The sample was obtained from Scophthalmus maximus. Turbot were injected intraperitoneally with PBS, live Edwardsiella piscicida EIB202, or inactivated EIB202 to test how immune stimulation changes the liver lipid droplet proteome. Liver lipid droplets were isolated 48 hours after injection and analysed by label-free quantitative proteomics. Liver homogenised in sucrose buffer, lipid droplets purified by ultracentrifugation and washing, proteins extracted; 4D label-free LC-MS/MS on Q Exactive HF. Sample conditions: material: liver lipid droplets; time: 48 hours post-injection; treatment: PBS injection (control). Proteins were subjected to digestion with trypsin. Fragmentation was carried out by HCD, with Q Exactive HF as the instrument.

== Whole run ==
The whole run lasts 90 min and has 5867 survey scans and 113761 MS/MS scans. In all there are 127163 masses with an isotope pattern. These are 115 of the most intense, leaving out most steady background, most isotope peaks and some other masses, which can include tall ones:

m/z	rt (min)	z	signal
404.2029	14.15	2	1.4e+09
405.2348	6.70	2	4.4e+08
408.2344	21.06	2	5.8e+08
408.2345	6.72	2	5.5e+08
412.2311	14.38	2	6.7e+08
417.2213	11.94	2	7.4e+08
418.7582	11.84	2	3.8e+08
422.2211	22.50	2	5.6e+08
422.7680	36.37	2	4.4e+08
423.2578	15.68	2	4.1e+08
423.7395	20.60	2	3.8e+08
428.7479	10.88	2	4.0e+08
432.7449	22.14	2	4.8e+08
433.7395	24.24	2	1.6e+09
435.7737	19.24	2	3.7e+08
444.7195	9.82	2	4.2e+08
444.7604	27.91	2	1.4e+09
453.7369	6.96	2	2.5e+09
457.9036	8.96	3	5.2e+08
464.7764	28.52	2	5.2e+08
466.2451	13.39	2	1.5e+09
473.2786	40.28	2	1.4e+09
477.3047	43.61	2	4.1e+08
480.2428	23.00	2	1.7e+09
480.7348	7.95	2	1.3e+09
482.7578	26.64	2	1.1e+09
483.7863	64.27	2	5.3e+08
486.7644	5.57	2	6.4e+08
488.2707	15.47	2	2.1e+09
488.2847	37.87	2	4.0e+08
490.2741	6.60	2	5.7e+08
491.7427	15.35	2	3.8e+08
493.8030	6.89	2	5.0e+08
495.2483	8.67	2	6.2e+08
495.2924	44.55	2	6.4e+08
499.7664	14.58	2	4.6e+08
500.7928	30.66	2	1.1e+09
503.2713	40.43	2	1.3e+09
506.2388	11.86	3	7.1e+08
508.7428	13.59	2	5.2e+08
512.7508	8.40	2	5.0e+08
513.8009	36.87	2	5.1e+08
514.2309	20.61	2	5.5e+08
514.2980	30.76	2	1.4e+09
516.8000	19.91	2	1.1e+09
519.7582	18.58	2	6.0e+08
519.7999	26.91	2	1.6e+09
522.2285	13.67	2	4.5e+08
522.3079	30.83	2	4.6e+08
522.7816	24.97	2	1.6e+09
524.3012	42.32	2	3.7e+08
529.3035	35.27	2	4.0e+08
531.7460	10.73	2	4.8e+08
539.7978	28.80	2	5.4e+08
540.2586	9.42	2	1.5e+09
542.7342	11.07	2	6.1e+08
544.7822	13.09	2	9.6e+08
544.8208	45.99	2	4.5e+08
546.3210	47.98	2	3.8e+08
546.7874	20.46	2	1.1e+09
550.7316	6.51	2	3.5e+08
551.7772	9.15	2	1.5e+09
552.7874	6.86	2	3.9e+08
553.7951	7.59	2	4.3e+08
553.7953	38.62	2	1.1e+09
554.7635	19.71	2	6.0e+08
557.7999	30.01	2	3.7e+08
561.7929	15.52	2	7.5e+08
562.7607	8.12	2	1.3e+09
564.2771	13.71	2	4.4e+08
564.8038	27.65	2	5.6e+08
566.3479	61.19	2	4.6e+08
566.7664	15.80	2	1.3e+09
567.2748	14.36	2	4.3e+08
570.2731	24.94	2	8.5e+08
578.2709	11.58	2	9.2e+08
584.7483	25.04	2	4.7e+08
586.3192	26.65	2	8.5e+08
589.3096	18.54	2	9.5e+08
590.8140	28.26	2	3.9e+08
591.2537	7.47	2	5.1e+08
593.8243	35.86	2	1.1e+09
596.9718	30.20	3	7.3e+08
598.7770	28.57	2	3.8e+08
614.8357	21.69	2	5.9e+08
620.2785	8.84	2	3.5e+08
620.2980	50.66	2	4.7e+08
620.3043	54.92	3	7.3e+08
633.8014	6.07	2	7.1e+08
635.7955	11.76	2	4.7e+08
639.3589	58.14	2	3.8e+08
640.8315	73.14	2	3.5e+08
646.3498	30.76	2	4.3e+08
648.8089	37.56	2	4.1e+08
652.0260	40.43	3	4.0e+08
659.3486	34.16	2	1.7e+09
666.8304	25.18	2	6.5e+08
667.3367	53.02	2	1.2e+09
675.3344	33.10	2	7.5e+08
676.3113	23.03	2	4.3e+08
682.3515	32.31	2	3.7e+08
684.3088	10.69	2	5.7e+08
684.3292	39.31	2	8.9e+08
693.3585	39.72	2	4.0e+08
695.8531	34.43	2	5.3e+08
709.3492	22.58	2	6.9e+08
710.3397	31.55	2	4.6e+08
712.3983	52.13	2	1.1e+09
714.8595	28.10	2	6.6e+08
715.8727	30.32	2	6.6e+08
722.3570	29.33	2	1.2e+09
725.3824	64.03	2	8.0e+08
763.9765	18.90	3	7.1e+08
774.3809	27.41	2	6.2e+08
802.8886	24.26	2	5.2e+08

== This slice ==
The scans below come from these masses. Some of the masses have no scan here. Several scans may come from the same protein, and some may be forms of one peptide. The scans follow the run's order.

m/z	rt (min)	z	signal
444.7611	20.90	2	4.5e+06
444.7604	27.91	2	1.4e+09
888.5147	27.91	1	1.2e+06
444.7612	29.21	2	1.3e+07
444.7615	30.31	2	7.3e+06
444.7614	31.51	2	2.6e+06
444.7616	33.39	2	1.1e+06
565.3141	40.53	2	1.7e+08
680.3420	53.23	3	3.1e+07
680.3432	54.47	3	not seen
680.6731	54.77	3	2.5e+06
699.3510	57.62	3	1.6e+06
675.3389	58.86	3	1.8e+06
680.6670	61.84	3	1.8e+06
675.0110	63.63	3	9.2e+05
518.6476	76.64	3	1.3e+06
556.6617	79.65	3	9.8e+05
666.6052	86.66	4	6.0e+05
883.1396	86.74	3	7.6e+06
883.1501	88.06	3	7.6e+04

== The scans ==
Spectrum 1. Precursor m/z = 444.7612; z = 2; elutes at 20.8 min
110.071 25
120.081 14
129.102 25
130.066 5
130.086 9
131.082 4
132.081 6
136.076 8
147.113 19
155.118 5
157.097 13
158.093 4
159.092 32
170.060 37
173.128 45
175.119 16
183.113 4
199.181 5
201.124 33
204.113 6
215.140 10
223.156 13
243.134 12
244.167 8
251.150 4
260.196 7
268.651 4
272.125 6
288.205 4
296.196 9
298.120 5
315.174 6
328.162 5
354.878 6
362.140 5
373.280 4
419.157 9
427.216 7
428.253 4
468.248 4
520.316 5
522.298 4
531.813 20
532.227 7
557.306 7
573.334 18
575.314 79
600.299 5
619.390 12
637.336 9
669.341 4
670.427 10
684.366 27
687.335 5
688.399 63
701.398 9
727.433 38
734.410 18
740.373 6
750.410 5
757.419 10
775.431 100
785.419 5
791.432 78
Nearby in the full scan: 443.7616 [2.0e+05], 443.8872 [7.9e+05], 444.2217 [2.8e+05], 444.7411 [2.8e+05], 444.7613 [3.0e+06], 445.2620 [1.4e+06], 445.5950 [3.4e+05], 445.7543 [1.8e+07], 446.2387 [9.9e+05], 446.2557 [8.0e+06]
Sequence: LSLEGTLR
Confidence: 90%
Assigned peaks: y1 at 175.119, y2 at 288.205, y5 at 575.314, y6 at 688.399, y7 at 775.431, b2 at 201.124, y1-NH3 at 158.093, y5-H2O at 557.306, y7-H2O at 757.419, b2-H2O at 183.113, b3-H2O at 296.196, a2 at 173.128
Apparently also in the isolation window: VGDVM(ox)IIK/2 at m/z 445.75, with y1 at 147.113, b2 at 157.097, y2 at 260.196, b3 at 272.125, y3 at 373.280, y4 at 520.316, y6 at 734.410, y7 at 791.432

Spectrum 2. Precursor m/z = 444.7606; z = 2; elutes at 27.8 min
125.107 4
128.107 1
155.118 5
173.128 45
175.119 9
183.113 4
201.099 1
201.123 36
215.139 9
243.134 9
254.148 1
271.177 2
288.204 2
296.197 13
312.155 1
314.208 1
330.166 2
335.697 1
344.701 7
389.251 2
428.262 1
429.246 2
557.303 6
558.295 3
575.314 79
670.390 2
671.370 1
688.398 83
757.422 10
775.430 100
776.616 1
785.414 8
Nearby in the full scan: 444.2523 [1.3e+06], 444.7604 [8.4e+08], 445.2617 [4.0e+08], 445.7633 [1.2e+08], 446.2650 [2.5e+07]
Same precursor as scan 1, but 7 min later. The peaks in common include scan 1's b2, y1, y2, y5, y6 and y7.
Sequence: LSLEGTLR
Confidence: 95%
Assigned peaks: y1 at 175.119, y2 at 288.204, y3 at 389.251, y5 at 575.314, y6 at 688.398, y6++ at 344.701, y7 at 775.430, b2 at 201.123, b3 at 314.208, y2-NH3 at 271.177, y4-H2O at 428.262, y4-NH3 at 429.246, y5-H2O at 557.303, y6-H2O at 670.390, y6-NH3 at 671.370, y6-H2O++ at 335.697, y7-H2O at 757.422, b2-H2O at 183.113, b3-H2O at 296.197, a2 at 173.128, internal-TL at 215.139, internal-LE at 243.134, internal-SLE-H2O at 312.155, internal-SLE at 330.166

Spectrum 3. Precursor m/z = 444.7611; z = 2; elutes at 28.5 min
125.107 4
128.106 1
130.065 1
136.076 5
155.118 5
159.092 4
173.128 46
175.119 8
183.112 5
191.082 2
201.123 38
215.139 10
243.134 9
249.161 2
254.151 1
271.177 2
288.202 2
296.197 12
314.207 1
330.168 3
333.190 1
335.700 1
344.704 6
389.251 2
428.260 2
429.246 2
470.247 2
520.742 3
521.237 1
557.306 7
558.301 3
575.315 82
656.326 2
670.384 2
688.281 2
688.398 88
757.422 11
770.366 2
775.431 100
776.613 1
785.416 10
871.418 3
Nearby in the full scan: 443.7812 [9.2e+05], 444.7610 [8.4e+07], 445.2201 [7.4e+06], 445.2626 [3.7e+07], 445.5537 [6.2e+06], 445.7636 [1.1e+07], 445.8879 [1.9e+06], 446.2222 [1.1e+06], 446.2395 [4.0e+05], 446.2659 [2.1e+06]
Same precursor as scan 1, but 8 min later. Shared peaks include scan 1's b2, y1, y2, y5, y6 and y7.
Sequence: LSLEGTLR
Confidence: 95%
Assigned peaks: y1 at 175.119, y2 at 288.202, y3 at 389.251, y5 at 575.315, y6 at 688.398, y6++ at 344.704, y7 at 775.431, b2 at 201.123, b3 at 314.207, y2-NH3 at 271.177, y4-H2O at 428.260, y4-NH3 at 429.246, y5-H2O at 557.306, y6-H2O at 670.384, y6-H2O++ at 335.700, y7-H2O at 757.422, b2-H2O at 183.112, b3-H2O at 296.197, a2 at 173.128, internal-TL at 215.139, internal-LE at 243.134, internal-SLE at 330.168

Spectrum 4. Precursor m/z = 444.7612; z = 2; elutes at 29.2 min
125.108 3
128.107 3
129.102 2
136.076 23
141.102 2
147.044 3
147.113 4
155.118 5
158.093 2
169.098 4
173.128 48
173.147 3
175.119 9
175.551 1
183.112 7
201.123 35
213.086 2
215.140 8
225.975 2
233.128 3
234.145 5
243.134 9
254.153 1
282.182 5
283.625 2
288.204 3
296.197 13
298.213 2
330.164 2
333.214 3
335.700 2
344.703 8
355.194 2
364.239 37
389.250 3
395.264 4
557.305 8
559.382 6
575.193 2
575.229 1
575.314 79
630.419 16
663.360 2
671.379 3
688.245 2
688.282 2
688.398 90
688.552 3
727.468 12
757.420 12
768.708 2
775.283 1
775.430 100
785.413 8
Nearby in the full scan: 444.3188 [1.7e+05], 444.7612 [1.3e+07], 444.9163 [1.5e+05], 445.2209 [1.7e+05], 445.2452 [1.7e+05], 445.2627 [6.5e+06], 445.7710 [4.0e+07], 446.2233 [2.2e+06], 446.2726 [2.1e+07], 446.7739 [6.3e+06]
Same precursor as scan 1, but 8 min later. Recurring here: that scan's b2, y1, y2, y5, y6 and y7.
Sequence: LSLEGTLR
Confidence: 95%
Assigned peaks: y1 at 175.119, y2 at 288.204, y3 at 389.250, y5 at 575.314, y6 at 688.398, y6++ at 344.703, y7 at 775.430, b2 at 201.123, y1-NH3 at 158.093, y5-H2O at 557.305, y6-NH3 at 671.379, y6-H2O++ at 335.700, y7-H2O at 757.420, b2-H2O at 183.112, b3-H2O at 296.197, a2 at 173.128, internal-TL at 215.140, internal-LE at 243.134, internal-SLE at 330.164

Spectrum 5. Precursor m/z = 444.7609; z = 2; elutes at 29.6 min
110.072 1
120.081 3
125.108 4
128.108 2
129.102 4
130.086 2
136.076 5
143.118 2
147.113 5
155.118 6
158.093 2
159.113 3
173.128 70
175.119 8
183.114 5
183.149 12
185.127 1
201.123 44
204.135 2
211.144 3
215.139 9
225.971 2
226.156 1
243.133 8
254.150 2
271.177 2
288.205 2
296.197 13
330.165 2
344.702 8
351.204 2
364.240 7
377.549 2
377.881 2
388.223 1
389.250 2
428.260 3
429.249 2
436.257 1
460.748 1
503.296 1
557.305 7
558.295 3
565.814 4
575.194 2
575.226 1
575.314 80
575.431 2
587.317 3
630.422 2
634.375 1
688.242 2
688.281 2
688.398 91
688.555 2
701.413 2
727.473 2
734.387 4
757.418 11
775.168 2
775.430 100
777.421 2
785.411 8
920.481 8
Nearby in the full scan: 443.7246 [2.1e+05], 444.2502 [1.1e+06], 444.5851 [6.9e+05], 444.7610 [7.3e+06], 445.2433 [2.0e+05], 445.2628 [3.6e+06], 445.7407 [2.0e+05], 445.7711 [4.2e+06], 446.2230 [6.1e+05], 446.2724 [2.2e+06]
The same precursor as scan 3. Recurring here: that scan's b2, y1, y2, y3, y5, y6, y6++ and y7.
Sequence: LSLEGTLR
Confidence: 90%
Assigned peaks: y1 at 175.119, y2 at 288.205, y3 at 389.250, y5 at 575.314, y6 at 688.398, y6++ at 344.702, y7 at 775.430, y7++ at 388.223, b2 at 201.123, y1-NH3 at 158.093, y2-NH3 at 271.177, y4-H2O at 428.260, y4-NH3 at 429.249, y5-H2O at 557.305, y7-H2O at 757.418, b2-H2O at 183.114, b3-H2O at 296.197, a2 at 173.128, internal-TL at 215.139, internal-LE at 243.133, internal-SLE at 330.165

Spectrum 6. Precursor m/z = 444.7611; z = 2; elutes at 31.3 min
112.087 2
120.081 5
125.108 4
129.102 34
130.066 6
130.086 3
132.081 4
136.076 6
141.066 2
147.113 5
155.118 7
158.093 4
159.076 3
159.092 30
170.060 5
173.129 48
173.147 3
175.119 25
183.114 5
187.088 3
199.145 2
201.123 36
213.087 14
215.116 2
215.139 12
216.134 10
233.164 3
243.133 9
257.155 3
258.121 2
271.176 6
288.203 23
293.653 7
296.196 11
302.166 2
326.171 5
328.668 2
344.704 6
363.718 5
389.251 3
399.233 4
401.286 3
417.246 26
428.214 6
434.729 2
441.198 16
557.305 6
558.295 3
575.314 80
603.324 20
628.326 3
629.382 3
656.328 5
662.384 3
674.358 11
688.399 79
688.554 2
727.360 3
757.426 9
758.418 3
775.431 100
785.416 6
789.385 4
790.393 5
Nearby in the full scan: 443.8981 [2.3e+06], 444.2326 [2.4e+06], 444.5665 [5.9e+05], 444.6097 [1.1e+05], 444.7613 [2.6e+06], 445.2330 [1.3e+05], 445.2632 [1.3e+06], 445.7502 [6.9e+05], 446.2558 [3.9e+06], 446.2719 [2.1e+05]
Same precursor as scan 3, but 3 min later. Shared peaks include that scan's b2, y1, y2, y3, y5, y6, y6++ and y7.
Sequence: LSLEGTLR
Confidence: 95%
Assigned peaks: y1 at 175.119, y2 at 288.203, y3 at 389.251, y5 at 575.314, y6 at 688.399, y6++ at 344.704, y7 at 775.431, b2 at 201.123, y1-NH3 at 158.093, y2-NH3 at 271.176, y5-H2O at 557.305, y7-H2O at 757.426, b2-H2O at 183.114, b3-H2O at 296.196, a2 at 173.129, internal-GT-H2O at 141.066, internal-GT at 159.076, internal-TL at 215.139, internal-LE at 243.133, immonium R-NH3 at 112.087

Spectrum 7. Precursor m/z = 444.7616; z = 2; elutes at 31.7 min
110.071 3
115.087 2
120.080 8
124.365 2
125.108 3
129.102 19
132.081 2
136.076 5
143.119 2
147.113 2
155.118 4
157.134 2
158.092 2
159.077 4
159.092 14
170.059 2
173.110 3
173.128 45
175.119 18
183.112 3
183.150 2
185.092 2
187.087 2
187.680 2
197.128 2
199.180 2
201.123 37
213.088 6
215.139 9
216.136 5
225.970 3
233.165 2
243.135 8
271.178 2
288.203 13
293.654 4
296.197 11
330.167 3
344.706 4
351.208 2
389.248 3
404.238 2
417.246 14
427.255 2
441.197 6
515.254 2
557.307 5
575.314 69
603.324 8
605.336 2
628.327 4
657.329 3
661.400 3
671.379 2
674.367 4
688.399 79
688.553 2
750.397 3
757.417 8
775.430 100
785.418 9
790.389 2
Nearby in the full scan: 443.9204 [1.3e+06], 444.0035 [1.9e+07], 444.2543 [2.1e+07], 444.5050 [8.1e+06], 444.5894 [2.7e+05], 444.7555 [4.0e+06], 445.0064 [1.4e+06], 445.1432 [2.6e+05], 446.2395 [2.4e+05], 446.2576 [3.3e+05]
Same precursor as scan 1, but 11 min later. Shared peaks include scan 1's b2, y1, y2, y5, y6 and y7.
Sequence: LSLEGTLR
Confidence: 95%
Assigned peaks: y1 at 175.119, y2 at 288.203, y3 at 389.248, y5 at 575.314, y6 at 688.399, y6++ at 344.706, y7 at 775.430, b2 at 201.123, y1-NH3 at 158.092, y2-NH3 at 271.178, y5-H2O at 557.307, y6-NH3 at 671.379, y7-H2O at 757.417, b2-H2O at 183.112, b3-H2O at 296.197, a2 at 173.128, internal-GT at 159.077, internal-TL-H2O at 197.128, internal-TL at 215.139, internal-LE at 243.135, internal-SLE at 330.167

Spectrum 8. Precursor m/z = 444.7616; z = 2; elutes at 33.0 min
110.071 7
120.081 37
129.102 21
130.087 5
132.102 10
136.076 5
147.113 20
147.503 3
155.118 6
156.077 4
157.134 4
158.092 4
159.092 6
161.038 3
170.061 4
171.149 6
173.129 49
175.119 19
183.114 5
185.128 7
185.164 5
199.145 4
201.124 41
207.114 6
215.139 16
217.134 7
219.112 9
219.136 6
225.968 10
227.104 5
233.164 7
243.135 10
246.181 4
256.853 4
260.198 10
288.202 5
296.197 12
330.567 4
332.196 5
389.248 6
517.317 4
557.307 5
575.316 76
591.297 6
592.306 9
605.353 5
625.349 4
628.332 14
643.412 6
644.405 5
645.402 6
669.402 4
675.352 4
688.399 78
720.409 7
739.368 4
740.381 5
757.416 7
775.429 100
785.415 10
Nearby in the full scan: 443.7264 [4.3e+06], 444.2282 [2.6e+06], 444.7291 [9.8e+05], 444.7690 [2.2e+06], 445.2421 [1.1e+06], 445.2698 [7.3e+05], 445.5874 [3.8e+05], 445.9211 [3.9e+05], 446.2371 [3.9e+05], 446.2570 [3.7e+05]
The same precursor as scan 7. Shared peaks include scan 7's b2, y1, y2, y3, y5, y6 and y7.
Sequence: LSLEGTLR
Confidence: 95%
Assigned peaks: y1 at 175.119, y2 at 288.202, y3 at 389.248, y5 at 575.316, y6 at 688.399, y7 at 775.429, b2 at 201.124, y1-NH3 at 158.092, y5-H2O at 557.307, y7-H2O at 757.416, b2-H2O at 183.114, b3-H2O at 296.197, a2 at 173.129, internal-TL at 215.139, internal-LE at 243.135

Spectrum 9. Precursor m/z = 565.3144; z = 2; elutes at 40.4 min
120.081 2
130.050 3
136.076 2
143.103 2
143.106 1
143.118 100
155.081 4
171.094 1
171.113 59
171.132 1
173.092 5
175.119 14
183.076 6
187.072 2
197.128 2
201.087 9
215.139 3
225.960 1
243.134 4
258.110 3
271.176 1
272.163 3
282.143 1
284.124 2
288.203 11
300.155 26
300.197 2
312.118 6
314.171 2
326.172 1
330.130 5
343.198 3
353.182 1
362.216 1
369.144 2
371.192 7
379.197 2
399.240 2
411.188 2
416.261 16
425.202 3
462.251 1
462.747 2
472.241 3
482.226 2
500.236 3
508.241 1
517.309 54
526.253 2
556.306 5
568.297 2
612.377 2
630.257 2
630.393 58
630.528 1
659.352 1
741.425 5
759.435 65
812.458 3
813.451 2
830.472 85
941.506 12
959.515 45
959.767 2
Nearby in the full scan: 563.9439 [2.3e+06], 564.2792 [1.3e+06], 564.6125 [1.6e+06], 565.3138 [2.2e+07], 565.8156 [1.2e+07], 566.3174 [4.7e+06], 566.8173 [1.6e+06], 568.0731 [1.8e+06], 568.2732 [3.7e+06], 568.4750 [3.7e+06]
Sequence: GLEAELTQLR
Confidence: 99%
Assigned peaks: y1 at 175.119, y2 at 288.203, y3 at 416.261, y4 at 517.309, y5 at 630.393, y6 at 759.435, y7 at 830.472, y8 at 959.515, b2 at 171.113, b3 at 300.155, b4 at 371.192, b5 at 500.236, y2-NH3 at 271.176, y5-H2O at 612.377, y6-H2O at 741.425, y7-H2O at 812.458, y7-NH3 at 813.451, y8-H2O at 941.506, b3-H2O at 282.143, b4-H2O at 353.182, b5-H2O at 482.226, a2 at 143.118, a3 at 272.163, a4 at 343.198, a5 at 472.241, precursor-H2O++ at 556.306, internal-EA-CO at 173.092, internal-EA-H2O at 183.076, internal-LT-H2O at 197.128, internal-EA at 201.087, internal-LT at 215.139, internal-LE at 243.134, internal-EAE-H2O at 312.118, internal-LEA at 314.171, internal-EAE at 330.130

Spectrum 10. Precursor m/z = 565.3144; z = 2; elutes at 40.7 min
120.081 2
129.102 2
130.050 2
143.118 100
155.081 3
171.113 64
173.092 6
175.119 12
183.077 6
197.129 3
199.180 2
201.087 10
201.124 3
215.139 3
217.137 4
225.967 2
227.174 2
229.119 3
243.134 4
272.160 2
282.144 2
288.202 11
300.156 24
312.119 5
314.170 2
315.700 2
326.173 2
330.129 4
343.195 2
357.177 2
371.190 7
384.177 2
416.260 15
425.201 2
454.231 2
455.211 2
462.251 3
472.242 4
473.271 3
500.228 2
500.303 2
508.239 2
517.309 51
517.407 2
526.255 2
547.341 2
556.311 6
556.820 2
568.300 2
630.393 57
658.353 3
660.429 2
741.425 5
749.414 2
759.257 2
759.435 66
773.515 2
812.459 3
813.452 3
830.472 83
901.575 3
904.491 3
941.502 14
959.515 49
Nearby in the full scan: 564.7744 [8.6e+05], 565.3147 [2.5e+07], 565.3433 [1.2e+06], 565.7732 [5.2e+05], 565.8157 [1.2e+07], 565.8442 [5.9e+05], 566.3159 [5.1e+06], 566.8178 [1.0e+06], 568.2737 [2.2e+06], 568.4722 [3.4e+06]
Same precursor as scan 9 and at about the same time. Shared peaks include scan 9's y1, y2, y3, y4, y5, y6, y7 and y8.
Sequence: GLEAELTQLR
Confidence: 99%
Assigned peaks: y1 at 175.119, y2 at 288.202, y3 at 416.260, y4 at 517.309, y5 at 630.393, y5++ at 315.700, y6 at 759.435, y7 at 830.472, y8 at 959.515, b2 at 171.113, b3 at 300.156, b4 at 371.190, y6-H2O at 741.425, y7-H2O at 812.459, y7-NH3 at 813.452, y8-H2O at 941.502, b3-H2O at 282.144, a2 at 143.118, a3 at 272.160, a4 at 343.195, precursor-H2O++ at 556.311, internal-EA-CO at 173.092, internal-EA-H2O at 183.077, internal-LT-H2O at 197.129, internal-EA at 201.087, internal-LT at 215.139, internal-LE at 243.134, internal-EAE-H2O at 312.119, internal-LEA at 314.170, internal-EAE at 330.129, internal-ELTQ at 472.242

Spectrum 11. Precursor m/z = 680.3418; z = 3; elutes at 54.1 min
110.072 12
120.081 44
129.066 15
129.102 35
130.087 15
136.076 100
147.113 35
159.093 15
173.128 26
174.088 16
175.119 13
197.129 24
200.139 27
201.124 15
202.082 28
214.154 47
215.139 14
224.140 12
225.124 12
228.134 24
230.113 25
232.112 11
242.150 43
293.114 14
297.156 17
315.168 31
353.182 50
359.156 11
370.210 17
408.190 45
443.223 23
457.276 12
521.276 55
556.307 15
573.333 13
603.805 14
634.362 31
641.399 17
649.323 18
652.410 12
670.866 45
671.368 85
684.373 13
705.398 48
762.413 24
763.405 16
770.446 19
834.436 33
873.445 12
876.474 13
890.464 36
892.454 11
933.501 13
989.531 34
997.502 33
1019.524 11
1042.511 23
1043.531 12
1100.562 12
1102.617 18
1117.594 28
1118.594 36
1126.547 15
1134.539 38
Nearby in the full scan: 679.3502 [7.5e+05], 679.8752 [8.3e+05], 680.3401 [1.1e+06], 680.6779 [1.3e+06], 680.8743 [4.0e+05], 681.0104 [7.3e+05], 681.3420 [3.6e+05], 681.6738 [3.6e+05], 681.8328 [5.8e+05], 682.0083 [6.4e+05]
Sequence: NSIQLQTQEYEALLNM(ox)K
Confidence: 99%
Assigned peaks: y1 at 147.113, y3 at 408.190, y4 at 521.276, y5 at 634.362, y6 at 705.398, y7 at 834.436, y8 at 997.502, y9 at 1126.547, b2 at 202.082, b3 at 315.168, b4 at 443.223, b5 at 556.307, b6 at 684.373, b9 at 1042.511, y1-H2O at 129.102, y1-NH3 at 130.087, y4-CH4SO at 457.276, y6-CH4SO at 641.399, y7-CH4SO at 770.446, y8-CH4SO at 933.501, b3-H2O at 297.156, a2 at 174.088, internal-TQE at 359.156, internal-QLQ at 370.210, immonium Y at 136.076

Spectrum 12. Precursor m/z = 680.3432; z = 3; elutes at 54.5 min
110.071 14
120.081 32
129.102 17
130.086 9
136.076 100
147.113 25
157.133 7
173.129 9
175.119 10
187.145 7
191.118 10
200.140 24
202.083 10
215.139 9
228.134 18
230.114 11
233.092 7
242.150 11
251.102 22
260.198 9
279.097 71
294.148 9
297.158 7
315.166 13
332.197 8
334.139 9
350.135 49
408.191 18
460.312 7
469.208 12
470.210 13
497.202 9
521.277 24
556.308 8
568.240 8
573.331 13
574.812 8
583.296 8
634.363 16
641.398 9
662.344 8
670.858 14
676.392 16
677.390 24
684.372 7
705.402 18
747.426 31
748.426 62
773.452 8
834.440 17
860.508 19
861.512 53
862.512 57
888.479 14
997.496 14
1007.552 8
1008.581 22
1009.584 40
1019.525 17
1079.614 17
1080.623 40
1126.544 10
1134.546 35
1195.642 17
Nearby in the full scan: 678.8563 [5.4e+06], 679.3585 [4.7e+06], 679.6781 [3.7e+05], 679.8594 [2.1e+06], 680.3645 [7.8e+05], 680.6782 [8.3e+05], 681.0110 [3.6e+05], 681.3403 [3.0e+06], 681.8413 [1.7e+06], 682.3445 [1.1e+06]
The same precursor as scan 11 and at about the same time. Recurring here: scan 11's y1, y3, y4, y5, y6, y7, y8 and y9.
Sequence: NSIQLQTQEYEALLNM(ox)K
Confidence: 99%
Assigned peaks: y1 at 147.113, y2 at 294.148, y3 at 408.191, y4 at 521.277, y5 at 634.363, y6 at 705.402, y7 at 834.440, y8 at 997.496, y9 at 1126.544, b2 at 202.083, b3 at 315.166, b5 at 556.308, b6 at 684.372, y1-H2O at 129.102, y1-NH3 at 130.086, y6-CH4SO at 641.398, b3-H2O at 297.158, immonium Y at 136.076
Apparently also in the isolation window: YDAFLASESLIK/2 at m/z 678.86, with y2 at 260.198, b2 at 279.097, b3 at 350.135, y4 at 460.312, b4 at 497.202, y6 at 676.392, y7 at 747.426, y8 at 860.508

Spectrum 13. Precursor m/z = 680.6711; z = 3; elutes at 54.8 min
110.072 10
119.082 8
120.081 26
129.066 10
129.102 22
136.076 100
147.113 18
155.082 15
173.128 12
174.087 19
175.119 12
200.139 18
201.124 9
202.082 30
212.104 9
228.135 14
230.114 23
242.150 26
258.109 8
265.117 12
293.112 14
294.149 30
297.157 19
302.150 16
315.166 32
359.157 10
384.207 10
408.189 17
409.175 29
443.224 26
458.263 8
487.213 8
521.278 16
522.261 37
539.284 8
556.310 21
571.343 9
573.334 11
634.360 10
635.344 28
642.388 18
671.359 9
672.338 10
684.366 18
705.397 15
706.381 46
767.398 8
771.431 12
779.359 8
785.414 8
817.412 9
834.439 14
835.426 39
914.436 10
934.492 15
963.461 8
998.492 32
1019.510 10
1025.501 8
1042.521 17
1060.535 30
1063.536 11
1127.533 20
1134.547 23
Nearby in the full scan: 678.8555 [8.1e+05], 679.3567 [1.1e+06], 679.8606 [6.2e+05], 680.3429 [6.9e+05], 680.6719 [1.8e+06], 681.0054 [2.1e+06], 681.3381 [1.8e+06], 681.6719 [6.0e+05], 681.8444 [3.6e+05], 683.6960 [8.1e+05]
Relative to scan 12, the neutral mass is about 0.98 Da heavier. The peaks in common include that scan's b2, b3, b5, b6, y1 and y2. Moved by the same mass: scan 12's y3 to 409.175, y4 to 522.261, y5 to 635.344, y6 to 706.381, y7 to 835.426.
Sequence: NSIQLQTQEYEALLN(deam)M(ox)K
Confidence: 95%
Assigned peaks: y1 at 147.113, y2 at 294.149, y3 at 409.175, y4 at 522.261, y5 at 635.344, y6 at 706.381, y7 at 835.426, y8 at 998.492, y9 at 1127.533, b2 at 202.082, b3 at 315.166, b4 at 443.224, b5 at 556.310, b6 at 684.366, b7 at 785.414, b9 at 1042.521, y1-H2O at 129.102, y4-CH4SO at 458.263, y5-CH4SO at 571.343, y7-H2O at 817.412, y8-CH4SO at 934.492, y9-CH4SO at 1063.536, b3-H2O at 297.157, b5-NH3 at 539.284, b7-H2O at 767.398, b9-NH3 at 1025.501, a2 at 174.087, internal-SI-CO at 173.128, internal-SI at 201.124, internal-QT-H2O at 212.104, internal-QT at 230.114, internal-IQ at 242.150, internal-QE at 258.109, internal-EY-CO at 265.117, internal-EY at 293.112, internal-TQE at 359.157, internal-QTQE at 487.213, immonium Y at 136.076

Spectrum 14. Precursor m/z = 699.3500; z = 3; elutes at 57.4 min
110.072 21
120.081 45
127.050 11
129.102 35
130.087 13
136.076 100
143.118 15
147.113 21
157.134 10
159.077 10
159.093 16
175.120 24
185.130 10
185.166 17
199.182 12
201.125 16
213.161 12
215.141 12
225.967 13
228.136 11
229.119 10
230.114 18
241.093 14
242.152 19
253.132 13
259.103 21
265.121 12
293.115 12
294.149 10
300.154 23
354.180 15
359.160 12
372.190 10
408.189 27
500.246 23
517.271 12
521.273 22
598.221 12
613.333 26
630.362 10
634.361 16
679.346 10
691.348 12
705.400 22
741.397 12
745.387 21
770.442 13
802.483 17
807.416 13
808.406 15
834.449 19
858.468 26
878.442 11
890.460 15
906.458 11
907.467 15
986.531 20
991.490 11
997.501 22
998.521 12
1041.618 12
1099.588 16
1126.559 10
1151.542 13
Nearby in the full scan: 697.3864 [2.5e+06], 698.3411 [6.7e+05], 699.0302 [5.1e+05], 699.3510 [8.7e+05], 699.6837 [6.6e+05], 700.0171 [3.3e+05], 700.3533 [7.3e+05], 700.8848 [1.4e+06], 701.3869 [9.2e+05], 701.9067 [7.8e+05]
Against scan 12, the neutral mass is about 57.02 Da heavier. Shared peaks include scan 12's y2, y3, y4, y5, y6, y7, y8 and y9. Shifted by that mass: scan 12's b2 to 259.103, b3 to 372.190, b5 to 613.333, b6 to 741.397.
Sequence: (cam)-NSIQLQTQEYEALLNM(ox)K
Confidence: 75%
Runners-up: something unlisted 25%
Assigned peaks: y1 at 147.113, y2 at 294.149, y3 at 408.189, y4 at 521.273, y5 at 634.361, y6 at 705.400, y7 at 834.449, y8 at 997.501, y9 at 1126.559, b2 at 259.103, b3 at 372.190, b4 at 500.246, b5 at 613.333, b6 at 741.397, y1-H2O at 129.102, y1-NH3 at 130.087, y7-CH4SO at 770.442, b2-H2O at 241.093, b3-H2O at 354.180, internal-TQE at 359.160, immonium Y at 136.076

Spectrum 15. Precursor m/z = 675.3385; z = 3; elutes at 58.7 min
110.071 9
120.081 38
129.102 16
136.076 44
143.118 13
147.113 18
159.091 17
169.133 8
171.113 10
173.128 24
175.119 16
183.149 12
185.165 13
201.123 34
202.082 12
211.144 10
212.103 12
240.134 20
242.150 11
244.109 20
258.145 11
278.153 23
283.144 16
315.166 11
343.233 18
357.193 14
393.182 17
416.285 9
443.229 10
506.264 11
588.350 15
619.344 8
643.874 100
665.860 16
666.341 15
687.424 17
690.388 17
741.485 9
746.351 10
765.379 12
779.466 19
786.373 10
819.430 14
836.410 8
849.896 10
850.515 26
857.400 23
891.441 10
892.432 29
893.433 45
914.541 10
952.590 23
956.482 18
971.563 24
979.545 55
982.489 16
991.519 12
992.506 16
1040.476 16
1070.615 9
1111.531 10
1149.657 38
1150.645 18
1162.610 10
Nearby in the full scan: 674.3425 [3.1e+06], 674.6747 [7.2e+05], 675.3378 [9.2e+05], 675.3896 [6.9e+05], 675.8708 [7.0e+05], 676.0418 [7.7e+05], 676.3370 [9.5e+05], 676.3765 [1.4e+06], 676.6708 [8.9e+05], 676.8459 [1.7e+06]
Against scan 13, the neutral mass is about 16.00 Da lighter. Shared peaks include that scan's b2, b3, b4 and y1. Moved by the same mass: scan 13's y2 to 278.153, y3 to 393.182, y4 to 506.264, y5 to 619.344, y6 to 690.388.
Sequence: NSIQLQTQEYEALLN(deam)MK
Confidence: 99%
Assigned peaks: y1 at 147.113, y2 at 278.153, y3 at 393.182, y4 at 506.264, y5 at 619.344, y6 at 690.388, y7 at 819.430, y8 at 982.489, y9 at 1111.531, b2 at 202.082, b3 at 315.166, b4 at 443.229, y1-H2O at 129.102, immonium Y at 136.076

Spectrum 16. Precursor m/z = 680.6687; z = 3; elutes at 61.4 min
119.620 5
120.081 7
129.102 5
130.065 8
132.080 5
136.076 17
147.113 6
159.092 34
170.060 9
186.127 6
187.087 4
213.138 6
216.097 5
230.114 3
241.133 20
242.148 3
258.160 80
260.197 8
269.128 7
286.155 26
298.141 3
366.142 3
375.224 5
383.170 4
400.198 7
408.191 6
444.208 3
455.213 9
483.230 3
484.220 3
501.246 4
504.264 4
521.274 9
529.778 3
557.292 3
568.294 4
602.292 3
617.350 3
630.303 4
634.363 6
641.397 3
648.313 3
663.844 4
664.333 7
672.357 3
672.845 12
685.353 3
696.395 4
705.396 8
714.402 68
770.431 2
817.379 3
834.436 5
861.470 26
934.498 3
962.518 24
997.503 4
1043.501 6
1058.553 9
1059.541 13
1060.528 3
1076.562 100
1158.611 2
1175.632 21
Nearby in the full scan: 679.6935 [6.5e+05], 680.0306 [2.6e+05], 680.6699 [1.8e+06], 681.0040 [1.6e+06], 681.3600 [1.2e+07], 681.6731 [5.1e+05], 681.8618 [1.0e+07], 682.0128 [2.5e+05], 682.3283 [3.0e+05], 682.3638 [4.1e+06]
Against scan 12, the neutral mass is about 0.98 Da heavier. The peaks in common include that scan's y1, y3, y4, y5, y6, y7 and y8. Shifted by that mass: that scan's b5 to 557.292, b6 to 685.353.
Sequence: N(deam)SIQLQTQEYEALLNM(ox)K
Confidence: 85%
Runners-up: something unlisted 15%
Assigned peaks: y1 at 147.113, y3 at 408.191, y4 at 521.274, y5 at 634.363, y6 at 705.396, y7 at 834.436, y8 at 997.503, b4 at 444.208, b5 at 557.292, b6 at 685.353, b9 at 1043.501, y1-H2O at 129.102, y6-CH4SO at 641.397, b3-H2O at 298.141, immonium Y at 136.076

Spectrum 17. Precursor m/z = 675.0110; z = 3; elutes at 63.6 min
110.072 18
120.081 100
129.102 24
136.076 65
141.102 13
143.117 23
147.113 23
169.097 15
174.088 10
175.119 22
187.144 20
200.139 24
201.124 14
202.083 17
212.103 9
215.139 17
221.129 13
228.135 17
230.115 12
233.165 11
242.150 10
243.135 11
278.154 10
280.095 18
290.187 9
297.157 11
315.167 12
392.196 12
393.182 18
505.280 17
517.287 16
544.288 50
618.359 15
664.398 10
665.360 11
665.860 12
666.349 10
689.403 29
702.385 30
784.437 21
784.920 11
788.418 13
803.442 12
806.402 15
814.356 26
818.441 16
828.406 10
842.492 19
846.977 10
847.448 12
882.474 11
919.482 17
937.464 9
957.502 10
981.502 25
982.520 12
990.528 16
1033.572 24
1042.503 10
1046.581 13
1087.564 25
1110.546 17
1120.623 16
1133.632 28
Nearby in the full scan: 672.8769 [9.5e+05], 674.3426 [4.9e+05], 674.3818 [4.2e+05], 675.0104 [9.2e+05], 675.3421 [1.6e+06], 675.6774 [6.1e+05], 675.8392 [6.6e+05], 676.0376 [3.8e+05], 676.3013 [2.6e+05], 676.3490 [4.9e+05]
Relative to scan 15, this peptide measures about 0.98 Da lighter. The peaks in common include scan 15's b2, b3, y1 and y2. Shifted by that mass: that scan's y3 to 392.196, y4 to 505.280, y5 to 618.359, y6 to 689.403, y7 to 818.441.
Sequence: NSIQLQTQEYEALLNMK
Confidence: 99%
Assigned peaks: y1 at 147.113, y2 at 278.154, y3 at 392.196, y4 at 505.280, y5 at 618.359, y6 at 689.403, y7 at 818.441, y8 at 981.502, y9 at 1110.546, b2 at 202.083, b3 at 315.167, b9 at 1042.503, y1-H2O at 129.102, b3-H2O at 297.157, b6-H2O at 666.349, a2 at 174.088, immonium Y at 136.076

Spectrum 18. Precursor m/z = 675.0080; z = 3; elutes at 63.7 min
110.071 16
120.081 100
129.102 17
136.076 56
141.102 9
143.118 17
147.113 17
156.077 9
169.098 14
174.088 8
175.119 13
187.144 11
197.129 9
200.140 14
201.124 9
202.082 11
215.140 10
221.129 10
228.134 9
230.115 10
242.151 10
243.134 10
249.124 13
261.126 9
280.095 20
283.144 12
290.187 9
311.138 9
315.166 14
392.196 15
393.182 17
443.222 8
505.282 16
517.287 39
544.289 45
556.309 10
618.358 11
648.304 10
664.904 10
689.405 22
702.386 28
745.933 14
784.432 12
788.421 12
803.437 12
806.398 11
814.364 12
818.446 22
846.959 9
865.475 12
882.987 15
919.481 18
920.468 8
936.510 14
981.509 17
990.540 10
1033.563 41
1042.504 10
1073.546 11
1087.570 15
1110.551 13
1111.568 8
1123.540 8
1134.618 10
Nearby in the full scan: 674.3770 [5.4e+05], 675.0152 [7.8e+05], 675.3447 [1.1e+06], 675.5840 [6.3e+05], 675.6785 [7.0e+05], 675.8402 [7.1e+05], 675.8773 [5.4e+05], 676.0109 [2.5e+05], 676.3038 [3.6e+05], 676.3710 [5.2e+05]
Same precursor as scan 17 and at about the same time. Recurring here: scan 17's b3, y1, y3, y4, y6, y7, y8 and y9.
Sequence: NSIQLQTQEYEALLNMK
Confidence: 99%
Assigned peaks: y1 at 147.113, y3 at 392.196, y4 at 505.282, y6 at 689.405, y7 at 818.446, y8 at 981.509, y9 at 1110.551, b2 at 202.082, b3 at 315.166, b4 at 443.222, b5 at 556.309, y1-H2O at 129.102, y2-NH3 at 261.126, a2 at 174.088, immonium Y at 136.076

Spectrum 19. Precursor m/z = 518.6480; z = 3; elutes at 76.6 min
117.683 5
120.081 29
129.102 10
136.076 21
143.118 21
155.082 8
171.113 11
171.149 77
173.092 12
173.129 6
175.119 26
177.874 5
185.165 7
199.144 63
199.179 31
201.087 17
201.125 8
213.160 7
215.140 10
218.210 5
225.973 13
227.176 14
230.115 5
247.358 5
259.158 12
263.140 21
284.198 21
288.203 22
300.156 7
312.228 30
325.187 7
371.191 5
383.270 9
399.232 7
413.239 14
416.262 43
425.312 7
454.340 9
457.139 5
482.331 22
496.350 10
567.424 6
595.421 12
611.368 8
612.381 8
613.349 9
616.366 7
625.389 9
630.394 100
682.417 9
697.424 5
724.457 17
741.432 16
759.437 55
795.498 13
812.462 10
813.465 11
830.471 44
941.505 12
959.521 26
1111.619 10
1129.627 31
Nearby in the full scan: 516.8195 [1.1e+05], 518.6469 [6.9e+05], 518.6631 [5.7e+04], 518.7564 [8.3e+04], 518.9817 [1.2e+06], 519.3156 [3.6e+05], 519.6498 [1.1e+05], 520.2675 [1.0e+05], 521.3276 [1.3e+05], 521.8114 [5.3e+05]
Compared with scan 9, the neutral mass is about 424.31 Da heavier. Recurring here: that scan's y1, y2, y3, y5, y6, y7 and y8. Shifted by that mass: scan 9's b2 to 595.421 (b6 here), b3 to 724.457 (b7 here), b4 to 795.498 (b8 here).
Sequence: VVLLGLEAELTQLR
Confidence: 99%
Assigned peaks: y1 at 175.119, y2 at 288.203, y3 at 416.262, y4++ at 259.158, y5 at 630.394, y6 at 759.437, y7 at 830.471, y8 at 959.521, y10 at 1129.627, b2 at 199.144, b3 at 312.228, b4 at 425.312, b5 at 482.331, b6 at 595.421, b7 at 724.457, b8 at 795.498, y3-NH3 at 399.232, y5-H2O at 612.381, y6-H2O at 741.432, y7-H2O at 812.462, y8-H2O at 941.505, y10-H2O at 1111.619, y11-NH3++ at 613.349, a2 at 171.149, a5 at 454.340, a6 at 567.424, internal-LG-CO at 143.118, internal-LG at 171.113, internal-EA-CO at 173.092, internal-VL-CO at 185.165, internal-LL-CO at 199.179, internal-EA at 201.087, internal-VL at 213.160, internal-LT at 215.140, internal-LL at 227.176, internal-TQ at 230.115, internal-LLG at 284.198, internal-GLE at 300.156, internal-GLEA at 371.191, internal-LGLE at 413.239

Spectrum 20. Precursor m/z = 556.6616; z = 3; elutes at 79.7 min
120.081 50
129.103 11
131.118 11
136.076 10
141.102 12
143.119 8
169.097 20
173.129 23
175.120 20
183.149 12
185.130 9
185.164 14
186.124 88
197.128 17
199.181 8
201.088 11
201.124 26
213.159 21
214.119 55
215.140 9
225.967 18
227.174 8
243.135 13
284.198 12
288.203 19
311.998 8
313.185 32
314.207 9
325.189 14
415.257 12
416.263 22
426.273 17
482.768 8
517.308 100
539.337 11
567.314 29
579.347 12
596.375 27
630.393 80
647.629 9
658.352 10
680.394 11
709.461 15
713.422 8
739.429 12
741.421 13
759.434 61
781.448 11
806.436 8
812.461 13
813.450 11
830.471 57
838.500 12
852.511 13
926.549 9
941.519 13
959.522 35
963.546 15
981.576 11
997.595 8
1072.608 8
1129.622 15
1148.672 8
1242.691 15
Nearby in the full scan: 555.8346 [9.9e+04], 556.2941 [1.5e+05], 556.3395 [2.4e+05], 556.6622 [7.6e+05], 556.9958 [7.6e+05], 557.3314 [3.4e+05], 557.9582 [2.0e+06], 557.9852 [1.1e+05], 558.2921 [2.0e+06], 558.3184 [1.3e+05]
Against scan 19, this peptide measures about 114.04 Da heavier. The peaks in common include that scan's y1, y2, y3, y5, y6, y7, y8 and y10. Shifted by that mass: that scan's b2 to 313.185 (b3 here), b3 to 426.273 (b4 here), b5 to 596.375 (b6 here), b6 to 709.461 (b7 here), b7 to 838.500 (b8 here).
Sequence: NVVLLGLEAELTQLR
Confidence: 99%
Assigned peaks: y1 at 175.120, y2 at 288.203, y3 at 416.263, y4 at 517.308, y5 at 630.393, y6 at 759.434, y7 at 830.471, y8 at 959.522, y9 at 1072.608, y10 at 1129.622, y11 at 1242.691, b2 at 214.119, b3 at 313.185, b4 at 426.273, b6 at 596.375, b7 at 709.461, b8 at 838.500, y6-H2O at 741.421, y7-H2O at 812.461, y7-NH3 at 813.450, y8-H2O at 941.519, b6-NH3 at 579.347, a2 at 186.124, internal-VL-CO at 185.164, internal-LT-H2O at 197.128, internal-LL-CO at 199.181, internal-EA at 201.088, internal-VL at 213.159, internal-LT at 215.140, internal-LL at 227.174, internal-LE at 243.135, internal-LLG at 284.198

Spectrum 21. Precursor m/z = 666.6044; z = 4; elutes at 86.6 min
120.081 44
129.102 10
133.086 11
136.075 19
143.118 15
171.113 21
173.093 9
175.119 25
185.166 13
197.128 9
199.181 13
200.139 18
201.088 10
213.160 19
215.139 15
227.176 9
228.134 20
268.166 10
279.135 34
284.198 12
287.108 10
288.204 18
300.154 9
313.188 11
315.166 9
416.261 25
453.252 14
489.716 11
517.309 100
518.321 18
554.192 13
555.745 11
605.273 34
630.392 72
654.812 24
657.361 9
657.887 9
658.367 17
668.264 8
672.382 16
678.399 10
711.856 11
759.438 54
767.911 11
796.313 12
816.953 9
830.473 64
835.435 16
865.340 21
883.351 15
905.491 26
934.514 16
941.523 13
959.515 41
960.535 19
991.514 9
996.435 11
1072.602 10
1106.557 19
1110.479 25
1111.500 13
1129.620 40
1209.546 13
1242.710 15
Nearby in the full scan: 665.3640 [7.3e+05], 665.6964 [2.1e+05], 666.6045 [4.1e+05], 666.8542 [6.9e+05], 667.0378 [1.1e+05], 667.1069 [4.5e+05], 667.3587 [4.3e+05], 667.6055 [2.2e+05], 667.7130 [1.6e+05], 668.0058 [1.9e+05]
Relative to scan 20, this peptide measures about 995.43 Da heavier. Recurring here: scan 20's y4, y5, y6, y7, y8, y9, y10 and y11. Shifted by that mass: that scan's b2 to 1209.546 (b10 here).
Sequence: YNM(ox)EIESLNVVLLGLEAELTQLR
Confidence: 99%
Assigned peaks: y1 at 175.119, y2 at 288.204, y3 at 416.261, y4 at 517.309, y5 at 630.392, y6 at 759.438, y7 at 830.473, y8 at 959.515, y9 at 1072.602, y10 at 1129.620, y11 at 1242.710, y12++ at 678.399, b4 at 554.192, b6 at 796.313, b7 at 883.351, b8 at 996.435, b9 at 1110.479, b10 at 1209.546, b7-H2O at 865.340, internal-LG-CO at 143.118, internal-LG at 171.113, internal-EA-CO at 173.093, internal-VL-CO at 185.166, internal-LT-H2O at 197.128, internal-LL-CO at 199.181, internal-LN-CO at 200.139, internal-EA at 201.088, internal-VL at 213.160, internal-LT at 215.139, internal-LL at 227.176, internal-LN at 228.134, internal-LLG at 284.198, internal-GLE at 300.154, internal-NVV at 313.188, internal-SLN at 315.166, immonium Y at 136.075

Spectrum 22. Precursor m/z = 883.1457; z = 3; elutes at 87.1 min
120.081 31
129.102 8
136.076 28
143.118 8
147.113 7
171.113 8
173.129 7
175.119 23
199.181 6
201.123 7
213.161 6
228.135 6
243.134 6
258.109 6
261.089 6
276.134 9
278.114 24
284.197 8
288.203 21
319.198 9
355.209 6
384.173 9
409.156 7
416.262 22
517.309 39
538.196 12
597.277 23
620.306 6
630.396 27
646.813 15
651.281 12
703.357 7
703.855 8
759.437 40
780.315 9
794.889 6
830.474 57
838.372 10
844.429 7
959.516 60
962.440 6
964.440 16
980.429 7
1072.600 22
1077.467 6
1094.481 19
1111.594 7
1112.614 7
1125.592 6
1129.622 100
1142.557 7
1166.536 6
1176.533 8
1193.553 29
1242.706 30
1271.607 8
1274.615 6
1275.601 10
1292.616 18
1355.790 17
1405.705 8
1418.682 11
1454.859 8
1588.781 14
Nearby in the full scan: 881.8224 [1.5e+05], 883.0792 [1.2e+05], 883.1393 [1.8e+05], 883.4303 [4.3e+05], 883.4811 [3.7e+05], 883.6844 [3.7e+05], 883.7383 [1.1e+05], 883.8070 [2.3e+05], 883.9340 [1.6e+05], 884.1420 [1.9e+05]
Relative to scan 21, this peptide measures about 15.97 Da lighter. Recurring here: that scan's y4, y5, y6, y7, y8, y9, y10 and y11. Shifted by that mass: that scan's b10 to 1193.553.
Sequence: YNMEIESLNVVLLGLEAELTQLR
Confidence: 90%
Assigned peaks: y1 at 175.119, y2 at 288.203, y3 at 416.262, y4 at 517.309, y5 at 630.396, y6 at 759.437, y7 at 830.474, y8 at 959.516, y9 at 1072.600, y10 at 1129.622, y11 at 1242.706, y12 at 1355.790, y13 at 1454.859, b2 at 278.114, b3 at 409.156, b4 at 538.196, b5 at 651.281, b9 at 1094.481, b10 at 1193.553, b11 at 1292.616, b12 at 1405.705, b2-NH3 at 261.089, b10-NH3 at 1176.533, b11-H2O at 1274.615, b11-NH3 at 1275.601, internal-LG-CO at 143.118, internal-LG at 171.113, internal-SL-CO at 173.129, internal-SL at 201.123, internal-VL at 213.161, internal-LN at 228.135, internal-EI at 243.134, internal-LLG at 284.197, immonium Y at 136.076
Apparently also in the isolation window: FQSSAVM(ox)ALQEASEAYLVGLFEDTNLC(cam)AIHAK/4 at m/z 883.18, with y1 at 147.113, b2 at 276.134, y3 at 355.209, b6 at 620.306, b8 at 838.372, y10 at 1142.557, y11 at 1271.607, y12 at 1418.682, y14 at 1588.781

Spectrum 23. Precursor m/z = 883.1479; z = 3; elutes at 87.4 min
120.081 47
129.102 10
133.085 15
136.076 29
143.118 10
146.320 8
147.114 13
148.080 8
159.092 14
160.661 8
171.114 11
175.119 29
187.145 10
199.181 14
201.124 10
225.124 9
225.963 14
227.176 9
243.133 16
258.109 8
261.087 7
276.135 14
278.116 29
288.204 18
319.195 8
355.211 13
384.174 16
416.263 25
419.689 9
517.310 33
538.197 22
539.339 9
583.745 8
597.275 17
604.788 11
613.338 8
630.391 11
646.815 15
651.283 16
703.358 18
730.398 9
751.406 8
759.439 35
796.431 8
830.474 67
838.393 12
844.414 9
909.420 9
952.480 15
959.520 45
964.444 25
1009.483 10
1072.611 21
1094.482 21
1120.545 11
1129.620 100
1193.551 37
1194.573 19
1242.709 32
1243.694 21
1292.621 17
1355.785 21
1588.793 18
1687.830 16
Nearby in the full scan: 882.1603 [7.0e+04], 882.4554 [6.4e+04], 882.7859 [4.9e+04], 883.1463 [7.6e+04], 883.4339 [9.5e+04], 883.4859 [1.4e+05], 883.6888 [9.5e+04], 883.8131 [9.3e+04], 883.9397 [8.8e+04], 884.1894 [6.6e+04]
The same precursor as scan 22 and at about the same time. The peaks in common include scan 22's y5, y6, y7, y8, y9, y10, y11 and y12.
Sequence: YNMEIESLNVVLLGLEAELTQLR
Confidence: 90%
Assigned peaks: y1 at 175.119, y2 at 288.204, y3 at 416.263, y4 at 517.310, y5 at 630.391, y6 at 759.439, y7 at 830.474, y8 at 959.520, y9 at 1072.611, y10 at 1129.620, y11 at 1242.709, y12 at 1355.785, b2 at 278.116, b4 at 538.197, b5 at 651.283, b9 at 1094.482, b10 at 1193.551, b11 at 1292.621, y11-NH3++ at 613.338, b2-NH3 at 261.087, internal-LG-CO at 143.118, internal-LG at 171.114, internal-LL-CO at 199.181, internal-SL at 201.124, internal-EI-H2O at 225.124, internal-LL at 227.176, internal-EI at 243.133, immonium Y at 136.076

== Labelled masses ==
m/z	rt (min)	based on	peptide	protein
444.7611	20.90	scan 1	LSLEGTLR	Putative keratin type I cytoskeletal 18-like isoform 2 (A0A2U9C280)
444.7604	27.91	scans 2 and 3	LSLEGTLR	Putative keratin type I cytoskeletal 18-like isoform 2 (A0A2U9C280)
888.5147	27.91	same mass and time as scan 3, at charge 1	LSLEGTLR	Putative keratin type I cytoskeletal 18-like isoform 2 (A0A2U9C280)
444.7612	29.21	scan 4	LSLEGTLR	Putative keratin type I cytoskeletal 18-like isoform 2 (A0A2U9C280)
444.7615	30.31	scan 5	LSLEGTLR	Putative keratin type I cytoskeletal 18-like isoform 2 (A0A2U9C280)
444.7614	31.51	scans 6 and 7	LSLEGTLR	Putative keratin type I cytoskeletal 18-like isoform 2 (A0A2U9C280)
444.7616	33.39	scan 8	LSLEGTLR	Putative keratin type I cytoskeletal 18-like isoform 2 (A0A2U9C280)
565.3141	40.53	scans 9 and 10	GLEAELTQLR	Putative keratin type I cytoskeletal 18-like isoform 2 (A0A2U9C280)
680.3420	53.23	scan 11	NSIQLQTQEYEALLNM(ox)K	Putative keratin type I cytoskeletal 18-like isoform 2 (A0A2U9C280)
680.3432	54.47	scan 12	NSIQLQTQEYEALLNM(ox)K	Putative keratin type I cytoskeletal 18-like isoform 2 (A0A2U9C280)
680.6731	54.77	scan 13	NSIQLQTQEYEALLN(deam)M(ox)K	Putative keratin type I cytoskeletal 18-like isoform 2 (A0A2U9C280)
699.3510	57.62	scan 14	(cam)-NSIQLQTQEYEALLNM(ox)K (uncertain)	Putative keratin type I cytoskeletal 18-like isoform 2 (A0A2U9C280), if the peptide is right
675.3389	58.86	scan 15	NSIQLQTQEYEALLN(deam)MK	Putative keratin type I cytoskeletal 18-like isoform 2 (A0A2U9C280)
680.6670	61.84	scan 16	N(deam)SIQLQTQEYEALLNM(ox)K	Putative keratin type I cytoskeletal 18-like isoform 2 (A0A2U9C280)
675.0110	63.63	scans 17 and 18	NSIQLQTQEYEALLNMK	Putative keratin type I cytoskeletal 18-like isoform 2 (A0A2U9C280)
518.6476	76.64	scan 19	VVLLGLEAELTQLR	Putative keratin type I cytoskeletal 18-like isoform 2 (A0A2U9C280)
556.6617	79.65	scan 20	NVVLLGLEAELTQLR	Putative keratin type I cytoskeletal 18-like isoform 2 (A0A2U9C280)
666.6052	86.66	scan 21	YNM(ox)EIESLNVVLLGLEAELTQLR	Putative keratin type I cytoskeletal 18-like isoform 2 (A0A2U9C280)
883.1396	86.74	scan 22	YNMEIESLNVVLLGLEAELTQLR	Putative keratin type I cytoskeletal 18-like isoform 2 (A0A2U9C280)
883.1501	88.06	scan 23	YNMEIESLNVVLLGLEAELTQLR	Putative keratin type I cytoskeletal 18-like isoform 2 (A0A2U9C280)

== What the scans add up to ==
- Scans 1, 2, 3, 4, 5, 6, 7, 8, 9, 10, 11, 12, 13, 15, 16, 17, 18, 19, 20, 21, 22 and 23: 6 peptides of Putative keratin type I cytoskeletal 18-like isoform 2 (SMAX5B_002699, A0A2U9C280). These scans cover residues 326-333 and 339-378 of its 435 residues. Scan 14 may belong here too.